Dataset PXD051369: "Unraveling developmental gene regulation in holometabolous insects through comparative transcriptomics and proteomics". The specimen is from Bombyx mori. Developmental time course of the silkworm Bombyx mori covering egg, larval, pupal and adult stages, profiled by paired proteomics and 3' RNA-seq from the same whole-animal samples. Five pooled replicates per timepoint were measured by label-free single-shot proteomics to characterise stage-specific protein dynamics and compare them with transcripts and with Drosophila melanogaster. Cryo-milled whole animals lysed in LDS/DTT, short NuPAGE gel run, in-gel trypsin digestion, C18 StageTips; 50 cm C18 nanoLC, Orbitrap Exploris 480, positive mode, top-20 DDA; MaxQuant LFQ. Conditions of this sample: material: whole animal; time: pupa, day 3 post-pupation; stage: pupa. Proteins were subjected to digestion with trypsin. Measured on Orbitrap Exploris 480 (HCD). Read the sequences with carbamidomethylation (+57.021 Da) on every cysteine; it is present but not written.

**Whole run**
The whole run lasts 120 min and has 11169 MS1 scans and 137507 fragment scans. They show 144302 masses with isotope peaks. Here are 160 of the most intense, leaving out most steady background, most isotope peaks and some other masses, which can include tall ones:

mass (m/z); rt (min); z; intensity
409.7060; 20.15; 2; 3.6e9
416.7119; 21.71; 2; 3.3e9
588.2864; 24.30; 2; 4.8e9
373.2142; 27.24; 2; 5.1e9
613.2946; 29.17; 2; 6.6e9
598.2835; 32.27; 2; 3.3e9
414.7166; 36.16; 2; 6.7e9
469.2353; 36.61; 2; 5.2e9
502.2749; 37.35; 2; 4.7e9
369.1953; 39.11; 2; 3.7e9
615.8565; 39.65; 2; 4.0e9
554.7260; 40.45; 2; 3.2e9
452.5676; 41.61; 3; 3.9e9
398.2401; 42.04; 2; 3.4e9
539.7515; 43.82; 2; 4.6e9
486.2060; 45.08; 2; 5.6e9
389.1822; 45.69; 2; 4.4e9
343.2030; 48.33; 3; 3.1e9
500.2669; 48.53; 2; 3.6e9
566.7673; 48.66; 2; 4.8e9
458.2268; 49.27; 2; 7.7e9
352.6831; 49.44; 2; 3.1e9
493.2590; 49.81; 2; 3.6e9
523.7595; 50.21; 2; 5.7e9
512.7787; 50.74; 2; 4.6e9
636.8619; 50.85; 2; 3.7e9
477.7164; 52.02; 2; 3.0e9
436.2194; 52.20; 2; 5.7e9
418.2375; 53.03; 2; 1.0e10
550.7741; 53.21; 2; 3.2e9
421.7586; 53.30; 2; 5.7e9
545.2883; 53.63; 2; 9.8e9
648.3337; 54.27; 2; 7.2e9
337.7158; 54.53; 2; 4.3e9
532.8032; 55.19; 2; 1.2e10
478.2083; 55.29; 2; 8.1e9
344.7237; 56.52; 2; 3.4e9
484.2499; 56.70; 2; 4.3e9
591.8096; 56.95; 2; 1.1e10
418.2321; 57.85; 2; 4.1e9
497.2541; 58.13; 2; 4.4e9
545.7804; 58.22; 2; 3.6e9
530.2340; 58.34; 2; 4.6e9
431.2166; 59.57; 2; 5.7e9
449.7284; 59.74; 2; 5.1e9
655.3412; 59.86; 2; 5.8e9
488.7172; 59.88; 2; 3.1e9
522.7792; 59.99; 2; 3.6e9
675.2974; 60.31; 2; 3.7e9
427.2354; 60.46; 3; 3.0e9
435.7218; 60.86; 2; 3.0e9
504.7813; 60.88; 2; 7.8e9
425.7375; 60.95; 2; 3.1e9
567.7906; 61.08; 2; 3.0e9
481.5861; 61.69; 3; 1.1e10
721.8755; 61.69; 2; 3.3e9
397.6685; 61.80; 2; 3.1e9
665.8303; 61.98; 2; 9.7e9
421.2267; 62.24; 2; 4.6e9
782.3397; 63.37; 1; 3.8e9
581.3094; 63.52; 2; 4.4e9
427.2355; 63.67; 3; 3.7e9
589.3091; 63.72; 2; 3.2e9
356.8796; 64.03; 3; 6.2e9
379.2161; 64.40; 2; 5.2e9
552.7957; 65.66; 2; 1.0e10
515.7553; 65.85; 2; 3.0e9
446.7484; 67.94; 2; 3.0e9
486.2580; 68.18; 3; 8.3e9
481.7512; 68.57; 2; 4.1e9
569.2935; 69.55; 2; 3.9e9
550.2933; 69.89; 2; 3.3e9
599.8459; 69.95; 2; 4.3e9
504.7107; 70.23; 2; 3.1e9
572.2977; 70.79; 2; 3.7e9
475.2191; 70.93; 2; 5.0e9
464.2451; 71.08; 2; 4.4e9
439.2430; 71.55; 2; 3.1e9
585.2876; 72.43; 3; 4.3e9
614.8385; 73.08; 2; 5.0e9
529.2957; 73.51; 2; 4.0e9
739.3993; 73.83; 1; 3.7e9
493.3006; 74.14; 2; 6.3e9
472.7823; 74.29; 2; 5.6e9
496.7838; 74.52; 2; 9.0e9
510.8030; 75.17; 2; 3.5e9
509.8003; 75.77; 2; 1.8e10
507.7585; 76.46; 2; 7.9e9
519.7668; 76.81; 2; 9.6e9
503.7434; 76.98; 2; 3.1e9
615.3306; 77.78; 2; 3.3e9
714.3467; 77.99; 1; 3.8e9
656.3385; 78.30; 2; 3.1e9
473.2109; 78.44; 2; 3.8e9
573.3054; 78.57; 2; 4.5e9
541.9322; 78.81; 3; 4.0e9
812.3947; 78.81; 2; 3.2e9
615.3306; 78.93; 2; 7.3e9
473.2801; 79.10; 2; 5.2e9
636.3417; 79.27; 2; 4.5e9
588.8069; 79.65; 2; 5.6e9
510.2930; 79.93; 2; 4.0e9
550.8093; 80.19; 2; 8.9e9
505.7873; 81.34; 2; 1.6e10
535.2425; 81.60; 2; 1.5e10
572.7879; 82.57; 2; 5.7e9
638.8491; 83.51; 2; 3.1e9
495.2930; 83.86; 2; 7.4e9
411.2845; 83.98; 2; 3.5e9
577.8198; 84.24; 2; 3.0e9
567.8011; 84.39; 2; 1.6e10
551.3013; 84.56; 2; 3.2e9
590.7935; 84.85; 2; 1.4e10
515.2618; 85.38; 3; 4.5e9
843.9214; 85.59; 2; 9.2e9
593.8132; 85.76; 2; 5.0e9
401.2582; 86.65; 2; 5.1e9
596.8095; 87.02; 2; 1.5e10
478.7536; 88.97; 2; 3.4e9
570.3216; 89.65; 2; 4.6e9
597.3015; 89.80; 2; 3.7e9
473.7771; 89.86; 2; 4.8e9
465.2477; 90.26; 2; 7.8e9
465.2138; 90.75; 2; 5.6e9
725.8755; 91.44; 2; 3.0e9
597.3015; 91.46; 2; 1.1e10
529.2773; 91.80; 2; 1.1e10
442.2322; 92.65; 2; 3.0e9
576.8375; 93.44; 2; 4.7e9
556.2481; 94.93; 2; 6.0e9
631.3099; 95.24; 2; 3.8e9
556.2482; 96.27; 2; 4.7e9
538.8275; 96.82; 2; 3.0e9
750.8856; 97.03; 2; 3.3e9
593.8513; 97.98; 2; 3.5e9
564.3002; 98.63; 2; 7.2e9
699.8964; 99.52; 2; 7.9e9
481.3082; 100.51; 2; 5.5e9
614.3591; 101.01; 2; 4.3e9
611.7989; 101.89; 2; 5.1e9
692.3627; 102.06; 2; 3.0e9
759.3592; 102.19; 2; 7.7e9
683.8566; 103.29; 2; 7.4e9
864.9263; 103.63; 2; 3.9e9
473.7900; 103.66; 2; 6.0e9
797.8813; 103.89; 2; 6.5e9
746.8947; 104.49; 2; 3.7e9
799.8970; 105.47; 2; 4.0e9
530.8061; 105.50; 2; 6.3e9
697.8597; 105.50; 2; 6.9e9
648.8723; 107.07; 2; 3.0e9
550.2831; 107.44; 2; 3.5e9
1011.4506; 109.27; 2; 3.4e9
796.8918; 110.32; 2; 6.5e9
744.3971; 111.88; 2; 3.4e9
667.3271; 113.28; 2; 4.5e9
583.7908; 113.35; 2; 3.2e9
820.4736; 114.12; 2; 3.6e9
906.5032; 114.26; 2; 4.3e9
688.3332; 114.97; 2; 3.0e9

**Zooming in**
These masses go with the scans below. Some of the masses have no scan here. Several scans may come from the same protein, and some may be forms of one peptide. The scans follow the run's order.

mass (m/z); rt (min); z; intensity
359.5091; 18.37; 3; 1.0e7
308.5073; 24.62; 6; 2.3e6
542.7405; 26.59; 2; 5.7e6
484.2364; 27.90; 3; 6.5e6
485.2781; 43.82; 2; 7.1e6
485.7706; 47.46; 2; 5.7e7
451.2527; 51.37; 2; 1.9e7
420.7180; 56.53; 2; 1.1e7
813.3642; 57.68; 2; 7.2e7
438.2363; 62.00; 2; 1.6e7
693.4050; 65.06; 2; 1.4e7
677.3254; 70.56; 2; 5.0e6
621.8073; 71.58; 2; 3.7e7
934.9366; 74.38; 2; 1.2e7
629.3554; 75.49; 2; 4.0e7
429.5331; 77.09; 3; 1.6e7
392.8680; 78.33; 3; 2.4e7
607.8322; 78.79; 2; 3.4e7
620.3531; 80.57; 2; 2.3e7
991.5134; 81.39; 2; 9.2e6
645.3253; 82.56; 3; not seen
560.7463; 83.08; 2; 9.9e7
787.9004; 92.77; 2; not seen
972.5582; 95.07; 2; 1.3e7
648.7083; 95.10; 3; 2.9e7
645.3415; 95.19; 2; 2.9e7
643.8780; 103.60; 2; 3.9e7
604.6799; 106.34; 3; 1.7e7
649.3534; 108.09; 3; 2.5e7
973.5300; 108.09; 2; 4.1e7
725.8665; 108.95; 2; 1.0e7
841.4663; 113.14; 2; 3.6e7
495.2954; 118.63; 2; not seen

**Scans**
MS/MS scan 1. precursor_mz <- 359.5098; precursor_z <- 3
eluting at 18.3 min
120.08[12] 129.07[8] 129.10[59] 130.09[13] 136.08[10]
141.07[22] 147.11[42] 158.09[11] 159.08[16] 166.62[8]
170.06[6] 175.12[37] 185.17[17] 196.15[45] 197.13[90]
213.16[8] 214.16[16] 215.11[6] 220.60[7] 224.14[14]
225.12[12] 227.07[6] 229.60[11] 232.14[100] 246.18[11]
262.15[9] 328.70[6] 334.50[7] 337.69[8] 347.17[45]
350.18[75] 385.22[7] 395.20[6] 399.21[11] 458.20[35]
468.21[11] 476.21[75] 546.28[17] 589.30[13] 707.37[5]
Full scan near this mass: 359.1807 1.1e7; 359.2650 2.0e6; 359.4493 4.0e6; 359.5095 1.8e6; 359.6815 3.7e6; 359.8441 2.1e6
Annotated peaks: [(175.12, "y1"), (546.28, "y4"), (159.08, "a2"), (120.08, "imm. F"), (158.09, "y1-NH3"), (399.21, "y3"), (262.15, "y2"), (337.69, "y5 2+"), (395.20, "y6 2+")]
Proposed peptide: GETDKFHSR
Probability: 85%
Other possibilities: GTEDKFHSR [5%]

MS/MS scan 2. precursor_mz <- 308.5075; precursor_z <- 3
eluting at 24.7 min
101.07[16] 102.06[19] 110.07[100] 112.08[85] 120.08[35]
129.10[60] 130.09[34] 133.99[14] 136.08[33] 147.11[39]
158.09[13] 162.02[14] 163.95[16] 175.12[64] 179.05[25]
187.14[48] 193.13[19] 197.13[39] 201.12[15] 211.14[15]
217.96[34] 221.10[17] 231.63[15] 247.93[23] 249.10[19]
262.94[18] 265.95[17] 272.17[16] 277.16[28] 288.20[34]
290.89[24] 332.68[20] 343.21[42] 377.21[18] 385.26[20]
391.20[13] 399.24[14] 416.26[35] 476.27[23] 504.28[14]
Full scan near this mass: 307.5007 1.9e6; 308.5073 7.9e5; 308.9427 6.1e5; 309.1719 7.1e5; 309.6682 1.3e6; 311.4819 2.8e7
Annotated peaks: [(110.07, "imm. H"), (175.12, "y1"), (416.26, "y3"), (288.20, "y2"), (277.16, "y4 2+"), (332.68, "y5-H2O 2+"), (102.06, "imm. E"), (101.07, "a1"), (399.24, "y3-NH3"), (158.09, "y1-NH3")]
Proposed peptide: QLEHQLR
Probability: 80%
Other possibilities: something unlisted [20%]

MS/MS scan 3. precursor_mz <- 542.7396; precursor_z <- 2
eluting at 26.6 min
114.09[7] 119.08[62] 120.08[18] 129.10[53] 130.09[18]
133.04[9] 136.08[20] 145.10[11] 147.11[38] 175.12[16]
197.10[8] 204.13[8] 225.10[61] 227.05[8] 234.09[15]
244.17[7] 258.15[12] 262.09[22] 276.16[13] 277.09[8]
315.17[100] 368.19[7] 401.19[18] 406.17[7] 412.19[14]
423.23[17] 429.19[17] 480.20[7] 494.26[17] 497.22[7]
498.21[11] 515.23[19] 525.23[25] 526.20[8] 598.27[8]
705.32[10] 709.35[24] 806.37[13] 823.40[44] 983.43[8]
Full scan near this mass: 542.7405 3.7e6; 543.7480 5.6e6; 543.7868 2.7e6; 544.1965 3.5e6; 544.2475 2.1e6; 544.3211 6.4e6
Annotated peaks: [(129.10, "y1-H2O"), (823.40, "y7"), (147.11, "y1"), (709.35, "y6"), (262.09, "b2"), (130.09, "y1-NH3"), (120.08, "imm. F"), (494.26, "y4"), (423.23, "y3"), (234.09, "a2"), (806.37, "y7-NH3"), (276.16, "y2"), (258.15, "y2-H2O"), (133.04, "imm. C(cam)"), (983.43, "y8")]
Proposed peptide: TCNSQAFEK
Probability: 99%

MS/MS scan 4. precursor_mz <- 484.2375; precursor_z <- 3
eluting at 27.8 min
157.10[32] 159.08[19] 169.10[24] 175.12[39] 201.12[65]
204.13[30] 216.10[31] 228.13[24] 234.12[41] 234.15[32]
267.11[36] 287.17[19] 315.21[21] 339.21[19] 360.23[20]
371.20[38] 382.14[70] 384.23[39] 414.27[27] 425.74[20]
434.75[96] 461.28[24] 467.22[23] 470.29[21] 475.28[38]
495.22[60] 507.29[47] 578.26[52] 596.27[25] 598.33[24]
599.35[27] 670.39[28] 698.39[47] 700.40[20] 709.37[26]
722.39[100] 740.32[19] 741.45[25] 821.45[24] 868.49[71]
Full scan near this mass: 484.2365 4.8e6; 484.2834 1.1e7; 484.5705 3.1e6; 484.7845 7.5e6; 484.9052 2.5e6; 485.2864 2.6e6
Annotated peaks: [(382.14, "b3"), (495.22, "b4"), (578.26, "b5-H2O"), (371.20, "y3"), (267.11, "b2"), (234.15, "y2"), (709.37, "y6-NH3"), (596.27, "b5"), (598.33, "y5")]
Proposed peptide: HEDITEQNLHSK
Probability: 99%

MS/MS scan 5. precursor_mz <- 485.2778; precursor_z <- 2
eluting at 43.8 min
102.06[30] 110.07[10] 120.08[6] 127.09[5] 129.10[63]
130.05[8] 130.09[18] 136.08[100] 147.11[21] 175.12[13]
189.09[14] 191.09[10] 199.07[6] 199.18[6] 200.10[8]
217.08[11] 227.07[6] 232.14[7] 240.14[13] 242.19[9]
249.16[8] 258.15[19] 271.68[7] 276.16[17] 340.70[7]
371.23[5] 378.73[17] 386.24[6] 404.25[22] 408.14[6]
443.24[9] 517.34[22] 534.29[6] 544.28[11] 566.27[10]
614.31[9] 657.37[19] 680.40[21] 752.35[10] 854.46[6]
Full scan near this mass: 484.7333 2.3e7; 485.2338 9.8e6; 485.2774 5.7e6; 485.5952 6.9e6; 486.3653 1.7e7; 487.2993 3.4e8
Annotated peaks: [(657.37, "y6"), (175.12, "y1"), (544.28, "y5"), (443.24, "y4"), (200.10, "b3"), (232.14, "y2")]
Proposed peptide: AGAILTPNGR
Probability: 90%

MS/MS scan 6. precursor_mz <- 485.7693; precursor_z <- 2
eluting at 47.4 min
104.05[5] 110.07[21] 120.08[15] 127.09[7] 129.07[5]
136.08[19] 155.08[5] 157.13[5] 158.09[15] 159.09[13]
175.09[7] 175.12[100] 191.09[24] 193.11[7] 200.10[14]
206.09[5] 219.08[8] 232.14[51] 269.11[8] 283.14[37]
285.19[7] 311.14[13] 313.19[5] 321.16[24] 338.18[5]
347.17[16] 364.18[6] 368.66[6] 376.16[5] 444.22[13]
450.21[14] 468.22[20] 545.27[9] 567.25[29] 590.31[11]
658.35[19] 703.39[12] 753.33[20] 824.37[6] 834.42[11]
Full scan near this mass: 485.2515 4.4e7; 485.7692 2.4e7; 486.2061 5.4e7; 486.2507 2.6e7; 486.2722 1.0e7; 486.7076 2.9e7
Relative to scan 5, the neutral mass is about 0.98 Da heavier. Shared peaks include that scan's b3, y1 and y2. Moved by the same mass: that scan's y4 to 444.22, y5 to 545.27, y6 to 658.35.
Annotated peaks: [(175.12, "y1"), (232.14, "y2"), (658.35, "y6"), (347.17, "y3"), (158.09, "y1-NH3"), (200.10, "b3"), (444.22, "y4"), (545.27, "y5"), (285.19, "a4"), (313.19, "b4"), (129.07, "b2")]
Proposed peptide: AGAILTPN(deam)GR
Probability: 99%

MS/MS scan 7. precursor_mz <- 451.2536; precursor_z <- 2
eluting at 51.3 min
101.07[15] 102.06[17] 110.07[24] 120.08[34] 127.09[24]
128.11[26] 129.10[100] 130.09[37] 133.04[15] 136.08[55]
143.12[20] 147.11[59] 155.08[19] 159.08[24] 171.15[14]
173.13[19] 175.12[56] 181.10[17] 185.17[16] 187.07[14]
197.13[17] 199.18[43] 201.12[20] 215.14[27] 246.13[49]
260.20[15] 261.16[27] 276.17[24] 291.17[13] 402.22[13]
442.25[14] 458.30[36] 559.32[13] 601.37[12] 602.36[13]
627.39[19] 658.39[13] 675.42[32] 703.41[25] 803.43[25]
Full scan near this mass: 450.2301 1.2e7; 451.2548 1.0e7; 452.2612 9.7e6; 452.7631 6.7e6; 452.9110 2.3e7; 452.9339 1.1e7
Annotated peaks: [(129.10, "y1-H2O"), (147.11, "y1"), (130.09, "y1-NH3"), (458.30, "y4"), (101.07, "a1"), (260.20, "y2"), (442.25, "parent-H2O 2+")]
Proposed peptide: QSDIPTLK
Probability: 90%

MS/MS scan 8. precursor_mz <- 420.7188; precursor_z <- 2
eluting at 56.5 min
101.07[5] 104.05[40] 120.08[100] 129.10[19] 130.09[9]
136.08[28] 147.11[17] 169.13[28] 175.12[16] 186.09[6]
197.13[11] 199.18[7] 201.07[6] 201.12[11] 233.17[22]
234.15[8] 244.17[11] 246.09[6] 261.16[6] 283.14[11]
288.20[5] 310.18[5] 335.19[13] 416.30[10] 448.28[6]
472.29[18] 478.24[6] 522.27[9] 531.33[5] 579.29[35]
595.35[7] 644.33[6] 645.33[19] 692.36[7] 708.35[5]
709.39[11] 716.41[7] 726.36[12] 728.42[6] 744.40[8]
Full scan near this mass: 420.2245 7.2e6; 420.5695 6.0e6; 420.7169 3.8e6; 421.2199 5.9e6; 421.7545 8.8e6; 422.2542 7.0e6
Annotated peaks: [(120.08, "imm. F"), (104.05, "imm. M"), (129.10, "y1-H2O"), (147.11, "y1"), (335.19, "y3"), (709.39, "y6"), (130.09, "y1-NH3"), (234.15, "y2"), (692.36, "y6-NH3"), (595.35, "y5"), (246.09, "b2"), (448.28, "y4")]
Proposed peptide: MNFLTSK
Probability: 99%

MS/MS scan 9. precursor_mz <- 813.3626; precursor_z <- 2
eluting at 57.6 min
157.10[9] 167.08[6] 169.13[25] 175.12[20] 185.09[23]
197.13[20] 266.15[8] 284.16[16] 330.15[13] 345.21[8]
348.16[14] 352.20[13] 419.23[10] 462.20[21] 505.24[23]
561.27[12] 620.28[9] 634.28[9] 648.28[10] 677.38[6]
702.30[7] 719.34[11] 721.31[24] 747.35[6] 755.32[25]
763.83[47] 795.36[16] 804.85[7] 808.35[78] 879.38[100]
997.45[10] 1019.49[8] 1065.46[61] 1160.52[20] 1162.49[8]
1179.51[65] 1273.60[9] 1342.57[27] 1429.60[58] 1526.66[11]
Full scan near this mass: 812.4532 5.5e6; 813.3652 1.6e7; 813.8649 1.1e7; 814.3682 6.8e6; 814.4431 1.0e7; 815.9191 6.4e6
Annotated peaks: [(879.38, "y9"), (808.35, "y8"), (1179.51, "y11"), (1065.46, "y10"), (1429.60, "y13"), (763.83, "y14 2+"), (1342.57, "y12"), (169.13, "a2"), (755.32, "y14-NH3 2+"), (721.31, "y7"), (505.24, "y5"), (185.09, "internal PS"), (462.20, "internal PSYN"), (197.13, "b2"), (175.12, "y1"), (284.16, "b3"), (348.16, "internal PSY"), (330.15, "internal PSY-H2O"), (561.27, "b5"), (1526.66, "y14"), (648.28, "internal PSYNW"), (634.28, "y6"), (157.10, "internal PS-CO"), (266.15, "b3-H2O"), (804.85, "parent-NH3 2+"), (167.08, "internal PS-H2O"), (747.35, "b6")]
Proposed peptide: VPSYNWASSEGGSER
Probability: 99%

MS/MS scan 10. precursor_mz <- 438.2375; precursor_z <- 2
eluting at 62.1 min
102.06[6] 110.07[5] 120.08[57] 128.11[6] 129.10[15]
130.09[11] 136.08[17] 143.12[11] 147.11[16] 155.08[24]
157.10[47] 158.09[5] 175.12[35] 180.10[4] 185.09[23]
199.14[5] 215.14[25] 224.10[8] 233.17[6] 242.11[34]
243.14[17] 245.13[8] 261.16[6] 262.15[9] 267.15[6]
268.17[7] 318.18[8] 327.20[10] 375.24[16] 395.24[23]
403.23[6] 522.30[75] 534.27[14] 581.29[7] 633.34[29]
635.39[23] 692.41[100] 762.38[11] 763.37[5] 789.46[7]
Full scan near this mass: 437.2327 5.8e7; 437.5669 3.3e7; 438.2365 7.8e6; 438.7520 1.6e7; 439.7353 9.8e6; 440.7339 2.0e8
Annotated peaks: [(175.12, "y1"), (633.34, "y5"), (215.14, "a2"), (243.14, "b2"), (534.27, "y4"), (762.38, "y6"), (102.06, "imm. E"), (403.23, "y3"), (158.09, "y1-NH3")]
Proposed peptide: LEVMLDR
Probability: 99%

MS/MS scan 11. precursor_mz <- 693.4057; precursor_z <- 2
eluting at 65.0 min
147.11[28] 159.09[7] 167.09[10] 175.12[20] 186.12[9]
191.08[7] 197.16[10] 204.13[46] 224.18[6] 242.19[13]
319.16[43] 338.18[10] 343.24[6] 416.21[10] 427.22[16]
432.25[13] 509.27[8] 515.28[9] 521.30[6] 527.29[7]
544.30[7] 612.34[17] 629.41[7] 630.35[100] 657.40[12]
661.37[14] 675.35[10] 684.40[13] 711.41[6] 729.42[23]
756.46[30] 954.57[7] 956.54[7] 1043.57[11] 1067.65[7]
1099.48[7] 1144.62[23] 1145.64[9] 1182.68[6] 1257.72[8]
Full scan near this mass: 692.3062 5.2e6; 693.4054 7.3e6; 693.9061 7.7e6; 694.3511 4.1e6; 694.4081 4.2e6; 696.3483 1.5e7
Annotated peaks: [(630.35, "y6"), (204.13, "y2"), (319.16, "y3"), (756.46, "b7"), (147.11, "y1"), (1144.62, "y11"), (729.42, "y7"), (612.34, "y6-H2O"), (427.22, "internal PTLN(deam)"), (242.19, "b2"), (684.40, "parent-H2O 2+"), (432.25, "y4"), (657.40, "b6"), (1043.57, "y10"), (416.21, "internal LTSN"), (515.28, "y5-H2O"), (186.12, "y2-H2O"), (1257.72, "y12"), (1067.65, "b10"), (527.29, "b5-NH3"), (956.54, "y9"), (954.57, "b9"), (711.41, "y7-H2O"), (343.24, "b3"), (1182.68, "b11"), (224.18, "b2-H2O")]
Proposed peptide: KLTSNIVPTLN(deam)GK
Probability: 99%

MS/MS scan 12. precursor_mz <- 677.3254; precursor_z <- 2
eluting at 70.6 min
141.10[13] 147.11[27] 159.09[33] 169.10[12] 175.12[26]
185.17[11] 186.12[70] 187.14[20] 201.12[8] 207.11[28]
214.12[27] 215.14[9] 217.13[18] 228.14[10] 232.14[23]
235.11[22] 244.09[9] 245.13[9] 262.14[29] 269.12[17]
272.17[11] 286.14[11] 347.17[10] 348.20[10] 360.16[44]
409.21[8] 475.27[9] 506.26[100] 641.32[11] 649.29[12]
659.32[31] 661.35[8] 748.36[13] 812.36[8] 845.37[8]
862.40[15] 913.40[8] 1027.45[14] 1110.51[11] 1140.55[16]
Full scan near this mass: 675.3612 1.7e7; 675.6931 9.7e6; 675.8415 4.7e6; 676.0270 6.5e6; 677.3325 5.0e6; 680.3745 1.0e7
Annotated peaks: [(186.12, "a2"), (159.09, "imm. W"), (262.14, "y2"), (147.11, "y1"), (214.12, "b2"), (1140.55, "y9"), (1027.45, "y8"), (649.29, "y5"), (913.40, "y7"), (812.36, "y6")]
Proposed peptide: NVLNTYSNWDK
Probability: 99%

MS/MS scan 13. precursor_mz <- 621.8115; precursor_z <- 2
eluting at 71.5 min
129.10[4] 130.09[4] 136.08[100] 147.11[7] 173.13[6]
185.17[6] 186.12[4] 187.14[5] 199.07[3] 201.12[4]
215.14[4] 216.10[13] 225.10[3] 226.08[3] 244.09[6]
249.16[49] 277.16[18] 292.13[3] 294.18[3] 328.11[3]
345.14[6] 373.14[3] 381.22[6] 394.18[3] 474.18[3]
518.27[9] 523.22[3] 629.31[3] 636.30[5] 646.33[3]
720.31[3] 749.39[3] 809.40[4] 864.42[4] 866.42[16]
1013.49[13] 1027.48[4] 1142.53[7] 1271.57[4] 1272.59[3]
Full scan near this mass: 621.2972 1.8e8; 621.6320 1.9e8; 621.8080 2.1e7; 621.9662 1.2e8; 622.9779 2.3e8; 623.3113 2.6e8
Annotated peaks: [(136.08, "imm. Y"), (147.11, "y1"), (187.14, "a2"), (636.30, "y5"), (129.10, "y1-H2O"), (215.14, "b2"), (130.09, "y1-NH3"), (864.42, "y7"), (1027.48, "y8"), (523.22, "y4"), (394.18, "y3"), (749.39, "y6")]
Proposed peptide: LTYDIIESCK picked at isotope +1
Probability: 98%

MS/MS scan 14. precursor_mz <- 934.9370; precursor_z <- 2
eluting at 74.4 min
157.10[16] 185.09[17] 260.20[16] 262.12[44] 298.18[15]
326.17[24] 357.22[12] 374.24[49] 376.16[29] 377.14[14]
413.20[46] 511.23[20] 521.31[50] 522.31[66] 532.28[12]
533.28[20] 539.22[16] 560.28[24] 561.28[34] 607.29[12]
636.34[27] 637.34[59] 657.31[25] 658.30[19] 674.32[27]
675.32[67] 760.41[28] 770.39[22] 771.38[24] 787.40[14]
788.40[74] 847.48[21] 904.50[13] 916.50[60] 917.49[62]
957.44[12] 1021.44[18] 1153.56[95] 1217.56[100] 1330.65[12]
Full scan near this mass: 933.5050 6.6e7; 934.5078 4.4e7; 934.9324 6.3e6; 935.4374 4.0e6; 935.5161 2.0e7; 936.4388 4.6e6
Annotated peaks: nothing assigned
Proposed peptide: no reliable match

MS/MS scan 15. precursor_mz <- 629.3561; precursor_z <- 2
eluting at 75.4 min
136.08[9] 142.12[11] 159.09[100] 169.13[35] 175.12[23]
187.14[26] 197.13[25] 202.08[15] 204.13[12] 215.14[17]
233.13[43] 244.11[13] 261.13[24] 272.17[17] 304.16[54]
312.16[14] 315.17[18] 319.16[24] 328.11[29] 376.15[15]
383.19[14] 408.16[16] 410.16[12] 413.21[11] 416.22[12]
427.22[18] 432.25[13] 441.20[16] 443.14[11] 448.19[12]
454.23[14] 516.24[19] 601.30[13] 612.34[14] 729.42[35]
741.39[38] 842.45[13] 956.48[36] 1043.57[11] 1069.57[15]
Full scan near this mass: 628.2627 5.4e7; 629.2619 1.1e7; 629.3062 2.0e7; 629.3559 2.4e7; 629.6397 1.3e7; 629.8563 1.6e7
Relative to scan 11, the neutral mass is about 128.10 Da lighter. The peaks in common include that scan's y2, y3, y4, y7 and y10. Shifted by that mass: scan 11's b3 to 215.14 (b2 here).
Annotated peaks: [(729.42, "y7"), (187.14, "a2"), (197.13, "b2-H2O"), (319.16, "y3"), (315.17, "internal SNI"), (215.14, "b2"), (612.34, "y6-H2O"), (432.25, "y4"), (416.22, "b4"), (204.13, "y2"), (1043.57, "y10")]
Proposed peptide: LTSNIVPTLN(deam)GK
Probability: 98%

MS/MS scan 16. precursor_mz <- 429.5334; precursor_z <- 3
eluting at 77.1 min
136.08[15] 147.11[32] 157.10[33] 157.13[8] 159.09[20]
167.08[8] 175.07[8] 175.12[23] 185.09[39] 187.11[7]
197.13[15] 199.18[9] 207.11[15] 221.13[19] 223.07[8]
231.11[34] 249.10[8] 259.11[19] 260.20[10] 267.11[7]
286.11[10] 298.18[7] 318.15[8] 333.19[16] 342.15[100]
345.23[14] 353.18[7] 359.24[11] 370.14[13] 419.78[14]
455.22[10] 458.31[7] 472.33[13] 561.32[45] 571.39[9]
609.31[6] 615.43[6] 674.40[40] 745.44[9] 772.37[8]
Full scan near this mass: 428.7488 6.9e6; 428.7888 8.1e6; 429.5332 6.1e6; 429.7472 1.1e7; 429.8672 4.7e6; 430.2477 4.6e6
Annotated peaks: [(231.11, "b2-H2O"), (147.11, "y1"), (159.09, "imm. W"), (221.13, "a2"), (333.19, "y2"), (136.08, "imm. Y"), (455.22, "y6 2+"), (772.37, "y5"), (609.31, "y4")]
Proposed peptide: TFEHYFEWK
Probability: 99%

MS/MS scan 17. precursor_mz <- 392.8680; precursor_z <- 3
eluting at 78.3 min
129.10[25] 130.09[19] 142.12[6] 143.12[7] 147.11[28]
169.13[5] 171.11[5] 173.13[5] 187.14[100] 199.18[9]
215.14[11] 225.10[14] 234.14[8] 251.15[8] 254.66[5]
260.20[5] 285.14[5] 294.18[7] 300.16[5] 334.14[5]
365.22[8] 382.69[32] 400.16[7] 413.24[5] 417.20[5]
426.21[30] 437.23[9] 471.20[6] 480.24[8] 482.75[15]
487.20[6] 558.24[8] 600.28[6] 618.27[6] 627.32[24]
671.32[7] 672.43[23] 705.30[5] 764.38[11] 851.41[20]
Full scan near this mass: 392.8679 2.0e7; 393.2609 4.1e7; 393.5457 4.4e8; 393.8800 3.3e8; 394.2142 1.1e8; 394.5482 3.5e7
Annotated peaks: nothing assigned
Proposed peptide: no reliable match

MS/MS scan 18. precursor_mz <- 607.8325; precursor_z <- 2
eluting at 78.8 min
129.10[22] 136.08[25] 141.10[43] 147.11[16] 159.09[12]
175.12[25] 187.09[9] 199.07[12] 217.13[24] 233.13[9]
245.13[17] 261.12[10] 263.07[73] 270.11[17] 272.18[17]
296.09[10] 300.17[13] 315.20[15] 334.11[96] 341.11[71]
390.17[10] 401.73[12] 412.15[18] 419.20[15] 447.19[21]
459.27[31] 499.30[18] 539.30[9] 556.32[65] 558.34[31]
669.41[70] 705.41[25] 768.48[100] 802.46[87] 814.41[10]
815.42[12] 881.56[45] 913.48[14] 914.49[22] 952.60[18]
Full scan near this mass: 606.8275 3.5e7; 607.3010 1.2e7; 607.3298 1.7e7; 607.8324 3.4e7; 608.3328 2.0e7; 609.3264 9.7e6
Annotated peaks: [(768.48, "y8"), (334.11, "b3"), (263.07, "b2"), (669.41, "y7"), (556.32, "y6"), (881.56, "y9"), (175.12, "y1"), (447.19, "b4"), (499.30, "y5"), (952.60, "y10"), (270.11, "b3-CH4SO"), (419.20, "a4"), (199.07, "b2-CH4SO"), (539.30, "y6-NH3")]
Proposed peptide: M(ox)DAIVIGPGLGR
Probability: 99%

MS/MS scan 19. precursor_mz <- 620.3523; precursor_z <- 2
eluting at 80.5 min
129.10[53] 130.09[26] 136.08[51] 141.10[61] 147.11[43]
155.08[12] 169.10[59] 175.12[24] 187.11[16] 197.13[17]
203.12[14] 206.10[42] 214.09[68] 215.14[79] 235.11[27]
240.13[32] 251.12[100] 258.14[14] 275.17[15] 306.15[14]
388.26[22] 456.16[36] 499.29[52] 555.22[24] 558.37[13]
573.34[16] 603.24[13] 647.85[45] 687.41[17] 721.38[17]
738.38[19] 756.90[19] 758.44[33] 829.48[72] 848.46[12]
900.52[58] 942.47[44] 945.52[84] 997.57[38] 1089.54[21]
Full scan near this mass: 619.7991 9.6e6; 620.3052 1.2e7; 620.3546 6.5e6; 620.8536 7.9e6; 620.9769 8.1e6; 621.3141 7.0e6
Annotated peaks: [(215.14, "a2"), (829.48, "y8"), (900.52, "y9"), (129.10, "y1-H2O"), (499.29, "y10 2+"), (147.11, "y1"), (997.57, "y10"), (758.44, "y7"), (240.13, "internal PAA"), (130.09, "y1-NH3"), (687.41, "y6"), (558.37, "y5")]
Proposed peptide: EIPAAAELNAIK
Probability: 99%

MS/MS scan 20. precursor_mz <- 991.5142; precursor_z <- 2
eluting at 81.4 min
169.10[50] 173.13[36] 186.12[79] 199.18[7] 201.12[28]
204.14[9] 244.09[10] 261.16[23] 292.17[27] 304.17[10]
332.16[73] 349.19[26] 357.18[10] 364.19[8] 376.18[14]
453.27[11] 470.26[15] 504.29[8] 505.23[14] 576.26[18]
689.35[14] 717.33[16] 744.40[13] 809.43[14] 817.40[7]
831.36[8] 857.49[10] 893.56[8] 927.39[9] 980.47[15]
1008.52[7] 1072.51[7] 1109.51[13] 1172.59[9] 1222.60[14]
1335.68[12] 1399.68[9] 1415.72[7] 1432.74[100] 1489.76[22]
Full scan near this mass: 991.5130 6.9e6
Annotated peaks: nothing assigned
Proposed peptide: none found

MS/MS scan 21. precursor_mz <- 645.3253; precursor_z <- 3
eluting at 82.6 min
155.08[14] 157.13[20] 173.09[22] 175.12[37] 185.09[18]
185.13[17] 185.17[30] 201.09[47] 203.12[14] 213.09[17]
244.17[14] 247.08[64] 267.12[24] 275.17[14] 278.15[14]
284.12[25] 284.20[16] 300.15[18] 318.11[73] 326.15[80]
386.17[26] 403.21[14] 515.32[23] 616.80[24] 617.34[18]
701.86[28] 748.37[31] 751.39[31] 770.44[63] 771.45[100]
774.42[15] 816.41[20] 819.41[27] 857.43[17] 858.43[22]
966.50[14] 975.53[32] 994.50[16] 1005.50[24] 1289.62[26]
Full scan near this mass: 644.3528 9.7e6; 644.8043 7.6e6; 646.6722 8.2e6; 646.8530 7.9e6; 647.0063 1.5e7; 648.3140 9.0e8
Annotated peaks: [(318.11, "b3"), (247.08, "b2"), (751.39, "y14 2+"), (701.86, "y13 2+"), (1289.62, "y12"), (616.80, "y11 2+"), (300.15, "internal DAI"), (284.20, "internal AIV"), (278.15, "y2")]
Proposed peptide: MDAIVIGPGLGREDETMK picked at isotope +2
Probability: 90%

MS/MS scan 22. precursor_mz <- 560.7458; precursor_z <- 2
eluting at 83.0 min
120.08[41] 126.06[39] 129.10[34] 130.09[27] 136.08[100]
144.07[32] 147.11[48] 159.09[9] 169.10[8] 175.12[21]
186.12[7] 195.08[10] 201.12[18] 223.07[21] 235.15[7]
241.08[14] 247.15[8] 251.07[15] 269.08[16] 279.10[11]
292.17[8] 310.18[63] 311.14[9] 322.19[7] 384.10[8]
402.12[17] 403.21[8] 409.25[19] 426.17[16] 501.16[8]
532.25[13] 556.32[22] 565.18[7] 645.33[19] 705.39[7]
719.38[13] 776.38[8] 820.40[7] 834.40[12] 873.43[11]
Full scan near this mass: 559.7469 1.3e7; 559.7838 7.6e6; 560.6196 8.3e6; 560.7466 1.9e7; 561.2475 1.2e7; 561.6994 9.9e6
Annotated peaks: nothing assigned
Proposed peptide: none found

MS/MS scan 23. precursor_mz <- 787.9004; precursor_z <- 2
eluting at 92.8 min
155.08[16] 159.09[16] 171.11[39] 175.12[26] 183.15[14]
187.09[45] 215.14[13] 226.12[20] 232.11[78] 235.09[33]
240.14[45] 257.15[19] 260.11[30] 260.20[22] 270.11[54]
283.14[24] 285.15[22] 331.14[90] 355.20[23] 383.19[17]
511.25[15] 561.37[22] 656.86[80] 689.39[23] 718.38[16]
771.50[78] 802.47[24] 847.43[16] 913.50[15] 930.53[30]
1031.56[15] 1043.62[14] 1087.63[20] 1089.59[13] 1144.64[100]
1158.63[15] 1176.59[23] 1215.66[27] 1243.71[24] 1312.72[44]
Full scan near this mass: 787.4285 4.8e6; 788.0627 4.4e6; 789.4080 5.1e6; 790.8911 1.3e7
Annotated peaks: [(656.86, "y12 2+"), (270.11, "internal PGD"), (1312.72, "y12"), (235.09, "a2"), (930.53, "y8"), (1215.66, "y11"), (802.47, "y7"), (689.39, "y6"), (260.20, "y2"), (383.19, "internal PGDI"), (511.25, "internal PGDIQ"), (1158.63, "y10"), (913.50, "y8-NH3"), (1043.62, "y9")]
Proposed peptide: MMPGDIQLENSVLK
Probability: 99%
Likely interfering peptide: AVCVGGCVPITTLVK/2 at m/z 787.43, with b2 171.11, b3 331.14, y7 771.50, y10 1087.63, y11 1144.64, y12 1243.71

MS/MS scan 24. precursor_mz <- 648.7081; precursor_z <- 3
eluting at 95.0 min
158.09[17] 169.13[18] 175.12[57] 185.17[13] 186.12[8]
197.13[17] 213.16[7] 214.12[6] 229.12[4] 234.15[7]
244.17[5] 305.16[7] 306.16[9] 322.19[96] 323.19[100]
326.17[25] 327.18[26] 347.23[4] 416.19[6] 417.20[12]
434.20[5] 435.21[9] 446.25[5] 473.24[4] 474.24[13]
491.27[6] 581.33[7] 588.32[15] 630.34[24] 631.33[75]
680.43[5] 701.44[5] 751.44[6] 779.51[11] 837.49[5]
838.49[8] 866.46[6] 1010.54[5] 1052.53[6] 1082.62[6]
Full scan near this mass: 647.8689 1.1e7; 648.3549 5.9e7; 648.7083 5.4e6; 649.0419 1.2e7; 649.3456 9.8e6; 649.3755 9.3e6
Annotated peaks: [(185.17, "a2"), (779.51, "b7"), (234.15, "y2"), (581.33, "y5"), (213.16, "b2"), (1052.53, "y10"), (751.44, "y7"), (866.46, "y8"), (680.43, "b6"), (347.23, "y3")]
Proposed peptide: VLEKPIVIDADGLYAISK
Probability: 90%

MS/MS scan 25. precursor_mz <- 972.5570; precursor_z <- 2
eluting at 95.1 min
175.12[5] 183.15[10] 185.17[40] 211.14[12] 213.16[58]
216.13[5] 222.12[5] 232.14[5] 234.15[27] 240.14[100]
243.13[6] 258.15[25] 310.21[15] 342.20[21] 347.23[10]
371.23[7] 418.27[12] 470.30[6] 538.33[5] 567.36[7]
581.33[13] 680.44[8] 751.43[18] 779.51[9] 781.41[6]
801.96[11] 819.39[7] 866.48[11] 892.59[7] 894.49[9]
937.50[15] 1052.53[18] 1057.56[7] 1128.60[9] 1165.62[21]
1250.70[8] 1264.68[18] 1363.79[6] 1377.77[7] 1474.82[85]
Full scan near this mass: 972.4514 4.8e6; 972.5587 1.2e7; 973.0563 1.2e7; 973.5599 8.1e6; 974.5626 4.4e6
Same neutral mass as scan 24, at another charge and at about the same time. Shared peaks include that scan's b2, b6, b7, y2, y3, y5, y7 and y10.
Annotated peaks: [(240.14, "internal EK-H2O"), (1474.82, "y14"), (213.16, "b2"), (185.17, "a2"), (234.15, "y2"), (258.15, "internal EK"), (342.20, "b3"), (1165.62, "y11"), (1264.68, "y12"), (751.43, "y7"), (1052.53, "y10"), (937.50, "y9"), (310.21, "internal PIV"), (581.33, "y5"), (211.14, "internal PI"), (418.27, "y4"), (866.48, "y16 2+"), (801.96, "y15 2+"), (347.23, "y3"), (183.15, "internal PI-CO"), (779.51, "b7"), (680.44, "b6"), (1250.70, "b12"), (371.23, "internal LEK"), (1377.77, "y13"), (567.36, "b5"), (892.59, "b8"), (1363.79, "b13"), (470.30, "b4"), (243.13, "internal LE"), (538.33, "internal PIVID"), (216.13, "y2-H2O")]
Proposed peptide: VLEKPIVIDADGLYAISK
Probability: 99%

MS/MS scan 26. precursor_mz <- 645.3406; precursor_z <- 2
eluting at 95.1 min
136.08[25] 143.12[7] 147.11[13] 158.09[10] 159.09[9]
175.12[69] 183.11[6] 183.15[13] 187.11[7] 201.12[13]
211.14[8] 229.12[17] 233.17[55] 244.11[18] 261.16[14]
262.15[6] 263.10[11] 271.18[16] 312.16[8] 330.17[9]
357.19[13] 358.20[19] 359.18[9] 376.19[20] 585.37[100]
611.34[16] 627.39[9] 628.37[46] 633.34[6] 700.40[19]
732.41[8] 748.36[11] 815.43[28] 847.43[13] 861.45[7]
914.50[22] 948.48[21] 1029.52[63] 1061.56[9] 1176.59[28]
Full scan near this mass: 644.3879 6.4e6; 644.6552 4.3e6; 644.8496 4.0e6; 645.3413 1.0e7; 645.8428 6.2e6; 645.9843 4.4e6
Annotated peaks: [(585.37, "y5"), (175.12, "y1"), (1029.52, "y9"), (233.17, "a2"), (1176.59, "y10"), (815.43, "y7"), (914.50, "y8"), (376.19, "b3"), (700.40, "y6"), (261.16, "b2"), (201.12, "internal LS"), (183.15, "internal PI-CO"), (263.10, "internal FD"), (158.09, "y1-NH3"), (211.14, "internal PI"), (262.15, "y2"), (183.11, "internal LS-H2O")]
Proposed peptide: IFDVDDPILSR
Probability: 99%

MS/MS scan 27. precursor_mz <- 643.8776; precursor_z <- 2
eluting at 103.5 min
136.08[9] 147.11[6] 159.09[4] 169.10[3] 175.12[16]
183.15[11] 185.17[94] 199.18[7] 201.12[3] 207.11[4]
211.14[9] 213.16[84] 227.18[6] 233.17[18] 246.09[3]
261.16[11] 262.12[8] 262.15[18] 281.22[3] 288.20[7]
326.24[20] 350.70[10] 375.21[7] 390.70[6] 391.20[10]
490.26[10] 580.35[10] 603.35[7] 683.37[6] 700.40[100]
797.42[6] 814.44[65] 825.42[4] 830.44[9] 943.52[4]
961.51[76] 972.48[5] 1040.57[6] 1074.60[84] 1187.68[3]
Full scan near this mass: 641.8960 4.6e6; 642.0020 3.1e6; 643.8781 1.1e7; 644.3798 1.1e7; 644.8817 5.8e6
Annotated peaks: [(700.40, "y6"), (185.17, "a2"), (1074.60, "y9"), (213.16, "b2"), (961.51, "y8"), (814.44, "y7"), (326.24, "b3"), (262.15, "y2"), (233.17, "internal LF-CO"), (175.12, "y1"), (261.16, "internal LF"), (183.15, "internal PL-CO"), (490.26, "y4"), (391.20, "y3"), (350.70, "y6 2+"), (211.14, "internal PL"), (262.12, "internal FN"), (375.21, "internal LFN"), (603.35, "y5"), (199.18, "internal IL-CO"), (797.42, "y7-NH3"), (227.18, "internal IL"), (683.37, "y6-NH3"), (1187.68, "y10")]
Proposed peptide: VILFNPLVESR
Probability: 99%

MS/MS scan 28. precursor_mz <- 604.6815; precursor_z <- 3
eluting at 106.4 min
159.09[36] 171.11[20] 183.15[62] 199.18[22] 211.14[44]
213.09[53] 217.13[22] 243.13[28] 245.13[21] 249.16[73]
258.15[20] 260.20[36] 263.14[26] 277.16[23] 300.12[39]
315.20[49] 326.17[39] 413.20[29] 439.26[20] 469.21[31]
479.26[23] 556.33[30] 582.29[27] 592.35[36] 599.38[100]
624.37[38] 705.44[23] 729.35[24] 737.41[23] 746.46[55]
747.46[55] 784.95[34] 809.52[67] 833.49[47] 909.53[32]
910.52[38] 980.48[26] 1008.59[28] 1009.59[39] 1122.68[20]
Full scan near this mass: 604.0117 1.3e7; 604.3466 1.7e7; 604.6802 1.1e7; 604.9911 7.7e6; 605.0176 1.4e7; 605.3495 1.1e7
Annotated peaks: [(249.16, "a2"), (747.46, "y6 isotope"), (746.46, "y6"), (1009.59, "y8 isotope"), (909.53, "y7"), (1008.59, "y8"), (277.16, "b2")]
Proposed peptide: IYSPDLIVYPFLNKK picked at isotope +2
Probability: 70%
Other possibilities: something unlisted [30%]

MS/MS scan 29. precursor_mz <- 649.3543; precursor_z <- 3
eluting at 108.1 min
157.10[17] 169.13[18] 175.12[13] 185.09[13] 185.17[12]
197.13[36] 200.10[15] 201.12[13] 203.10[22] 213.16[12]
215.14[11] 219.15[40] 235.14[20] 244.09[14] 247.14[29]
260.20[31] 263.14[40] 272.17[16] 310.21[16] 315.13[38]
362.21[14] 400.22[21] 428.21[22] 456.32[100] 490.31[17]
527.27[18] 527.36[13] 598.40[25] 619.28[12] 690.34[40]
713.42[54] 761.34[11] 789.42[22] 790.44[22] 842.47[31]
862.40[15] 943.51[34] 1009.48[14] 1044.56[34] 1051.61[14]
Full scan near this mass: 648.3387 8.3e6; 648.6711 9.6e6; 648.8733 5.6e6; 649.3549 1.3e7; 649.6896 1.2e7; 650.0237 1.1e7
Annotated peaks: [(456.32, "y4"), (713.42, "y7"), (690.34, "b7"), (263.14, "internal VY"), (315.13, "b4"), (197.13, "internal PV"), (943.51, "y9"), (1044.56, "y10"), (842.47, "y8"), (260.20, "y2"), (598.40, "y6"), (203.10, "internal TT"), (428.21, "b5"), (789.42, "b8"), (400.22, "a5"), (235.14, "internal VY-CO"), (169.13, "internal PV-CO"), (310.21, "internal PVI"), (200.10, "b3"), (244.09, "internal GAD"), (362.21, "internal VYV"), (527.36, "y5"), (185.09, "internal TT-H2O"), (185.17, "internal IV-CO"), (213.16, "internal IV"), (215.14, "internal IT")]
Proposed peptide: AGADIVYVITTEDAAPVIK
Probability: 99%

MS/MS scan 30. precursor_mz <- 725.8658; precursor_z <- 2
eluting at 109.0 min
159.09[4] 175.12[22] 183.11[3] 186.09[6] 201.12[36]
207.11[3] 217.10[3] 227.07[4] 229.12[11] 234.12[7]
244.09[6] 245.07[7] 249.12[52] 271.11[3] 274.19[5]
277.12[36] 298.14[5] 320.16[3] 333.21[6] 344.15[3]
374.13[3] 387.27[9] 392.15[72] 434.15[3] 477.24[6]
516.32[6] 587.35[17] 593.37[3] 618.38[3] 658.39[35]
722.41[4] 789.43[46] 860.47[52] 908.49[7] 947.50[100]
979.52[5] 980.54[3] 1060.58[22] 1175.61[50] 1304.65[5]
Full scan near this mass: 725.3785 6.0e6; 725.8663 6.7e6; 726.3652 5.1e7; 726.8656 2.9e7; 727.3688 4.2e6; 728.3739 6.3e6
Annotated peaks: [(201.12, "a2"), (229.12, "b2"), (908.49, "y7"), (333.21, "y3"), (979.52, "y8"), (159.09, "imm. W"), (722.41, "y6"), (593.37, "y5"), (344.15, "b3")]
Proposed peptide: DIDQAWEFISVK
Probability: 90%

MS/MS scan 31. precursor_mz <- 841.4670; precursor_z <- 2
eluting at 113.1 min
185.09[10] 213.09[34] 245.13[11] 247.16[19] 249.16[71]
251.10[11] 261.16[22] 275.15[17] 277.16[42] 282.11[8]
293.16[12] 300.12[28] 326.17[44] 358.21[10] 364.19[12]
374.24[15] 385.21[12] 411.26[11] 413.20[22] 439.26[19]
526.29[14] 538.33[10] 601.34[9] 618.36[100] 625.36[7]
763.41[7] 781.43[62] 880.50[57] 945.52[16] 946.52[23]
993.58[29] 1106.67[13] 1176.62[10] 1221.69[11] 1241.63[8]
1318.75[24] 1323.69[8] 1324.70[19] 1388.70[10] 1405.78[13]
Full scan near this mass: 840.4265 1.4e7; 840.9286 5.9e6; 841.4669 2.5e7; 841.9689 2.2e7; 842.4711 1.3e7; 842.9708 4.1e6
Annotated peaks: [(618.36, "y5"), (249.16, "a2"), (781.43, "y6"), (880.50, "y7"), (326.17, "internal PDL"), (277.16, "b2"), (213.09, "internal PD"), (993.58, "y8"), (300.12, "internal SPD"), (1318.75, "y11"), (261.16, "y2"), (413.20, "internal SPDL"), (439.26, "internal PDLI"), (374.24, "y3"), (1405.78, "y12"), (1106.67, "y9"), (364.19, "b3"), (1221.69, "y10"), (245.13, "internal PF"), (251.10, "internal YS"), (538.33, "internal PDLIV"), (185.09, "internal SP"), (358.21, "internal PFL"), (601.34, "y5-NH3"), (282.11, "internal SPD-H2O")]
Proposed peptide: IYSPDLIVYPFLNK
Probability: 99%

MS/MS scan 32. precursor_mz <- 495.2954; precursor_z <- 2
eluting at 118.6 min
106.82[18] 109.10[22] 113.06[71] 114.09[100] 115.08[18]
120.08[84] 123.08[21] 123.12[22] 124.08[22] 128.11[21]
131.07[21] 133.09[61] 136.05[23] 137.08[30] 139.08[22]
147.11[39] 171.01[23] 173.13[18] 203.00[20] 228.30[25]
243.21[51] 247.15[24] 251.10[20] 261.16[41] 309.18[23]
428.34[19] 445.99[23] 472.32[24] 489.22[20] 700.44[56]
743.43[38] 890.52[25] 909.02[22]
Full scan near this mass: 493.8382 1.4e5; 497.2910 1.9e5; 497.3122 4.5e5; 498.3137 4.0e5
Annotated peaks: nothing assigned
Proposed peptide: no reliable match

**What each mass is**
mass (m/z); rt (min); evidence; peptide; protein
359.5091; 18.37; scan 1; GETDKFHSR; ATP-dependent (S)-NAD(P)H-hydrate dehydratase (A0A8R1WHT8)
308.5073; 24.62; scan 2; QLEHQLR (uncertain); Alpha-mannosidase (A0A8R2ALX3), if the peptide is right
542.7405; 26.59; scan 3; TCNSQAFEK; ATP-dependent (S)-NAD(P)H-hydrate dehydratase (A0A8R1WHT8)
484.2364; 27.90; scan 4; HEDITEQNLHSK; Alpha-mannosidase (A0A8R2ALX3)
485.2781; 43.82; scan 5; AGAILTPNGR; ATP-dependent (S)-NAD(P)H-hydrate dehydratase (A0A8R1WHT8)
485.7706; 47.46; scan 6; AGAILTPN(deam)GR; ATP-dependent (S)-NAD(P)H-hydrate dehydratase (A0A8R1WHT8)
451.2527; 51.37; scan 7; QSDIPTLK; Alpha-mannosidase (A0A8R2ALX3)
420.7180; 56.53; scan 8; MNFLTSK; ATP-dependent (S)-NAD(P)H-hydrate dehydratase (A0A8R1WHT8)
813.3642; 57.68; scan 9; VPSYNWASSEGGSER; ATP-dependent (S)-NAD(P)H-hydrate dehydratase (A0A8R1WHT8)
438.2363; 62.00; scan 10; LEVMLDR; Alpha-mannosidase (A0A8R2ALX3)
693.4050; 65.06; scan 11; KLTSNIVPTLN(deam)GK; ATP-dependent (S)-NAD(P)H-hydrate dehydratase (A0A8R1WHT8)
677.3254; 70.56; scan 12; NVLNTYSNWDK; Alpha-mannosidase (A0A8R2ALX3)
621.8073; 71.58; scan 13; LTYDIIESCK picked at isotope +1; ATP-dependent (S)-NAD(P)H-hydrate dehydratase (A0A8R1WHT8)
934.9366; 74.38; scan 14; unlabelled; -
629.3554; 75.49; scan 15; LTSNIVPTLN(deam)GK; ATP-dependent (S)-NAD(P)H-hydrate dehydratase (A0A8R1WHT8)
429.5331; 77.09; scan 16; TFEHYFEWK; Alpha-mannosidase (A0A8R2ALX3)
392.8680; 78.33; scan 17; unlabelled; -
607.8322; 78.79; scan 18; M(ox)DAIVIGPGLGR; ATP-dependent (S)-NAD(P)H-hydrate dehydratase (A0A8R1WHT8)
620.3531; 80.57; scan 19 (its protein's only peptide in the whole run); EIPAAAELNAIK; Membrane magnesium transporter (Q2F5V2) (rests on one peptide)
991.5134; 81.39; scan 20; unlabelled; -
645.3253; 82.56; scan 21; MDAIVIGPGLGREDETMK picked at isotope +2; ATP-dependent (S)-NAD(P)H-hydrate dehydratase (A0A8R1WHT8)
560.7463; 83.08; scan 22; unlabelled; -
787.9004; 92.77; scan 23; MMPGDIQLENSVLK; Alpha-mannosidase (A0A8R2ALX3)
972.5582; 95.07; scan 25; VLEKPIVIDADGLYAISK; ATP-dependent (S)-NAD(P)H-hydrate dehydratase (A0A8R1WHT8)
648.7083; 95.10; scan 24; VLEKPIVIDADGLYAISK; ATP-dependent (S)-NAD(P)H-hydrate dehydratase (A0A8R1WHT8)
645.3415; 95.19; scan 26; IFDVDDPILSR; Alpha-mannosidase (A0A8R2ALX3)
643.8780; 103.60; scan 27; VILFNPLVESR; Alpha-mannosidase (A0A8R2ALX3)
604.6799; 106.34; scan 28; IYSPDLIVYPFLNKK picked at isotope +2 (uncertain); ATP-dependent (S)-NAD(P)H-hydrate dehydratase (A0A8R1WHT8), if the peptide is right
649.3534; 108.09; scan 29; AGADIVYVITTEDAAPVIK; ATP-dependent (S)-NAD(P)H-hydrate dehydratase (A0A8R1WHT8)
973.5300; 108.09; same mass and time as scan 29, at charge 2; AGADIVYVITTEDAAPVIK; ATP-dependent (S)-NAD(P)H-hydrate dehydratase (A0A8R1WHT8)
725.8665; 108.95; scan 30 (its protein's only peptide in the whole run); DIDQAWEFISVK; Cell growth-regulating nucleolar protein (A0A8R2AJ44) (rests on one peptide)
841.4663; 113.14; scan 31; IYSPDLIVYPFLNK; ATP-dependent (S)-NAD(P)H-hydrate dehydratase (A0A8R1WHT8)
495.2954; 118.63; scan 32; unlabelled; -

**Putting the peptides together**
- Scans 1, 3, 5, 6, 8, 9, 11, 13, 15, 18, 21, 24, 25, 29 and 31: 13 peptides of ATP-dependent (S)-NAD(P)H-hydrate dehydratase (A0A8R1WHT8). These scans cover residues 29-35, 40-52, 83-115, 128-173, 184-193, 223-246 and 295-303 of its 327 residues. Scan 28 may belong here too.
- Scans 4, 7, 10, 12, 16, 23, 26 and 27: 8 peptides of Alpha-mannosidase (A0A8R2ALX3). These scans cover residues 142-150, 344-355, 432-439, 603-613, 710-723, 776-786, 817-827 and 922-928 of its 1125 residues. Scan 2 may belong here too.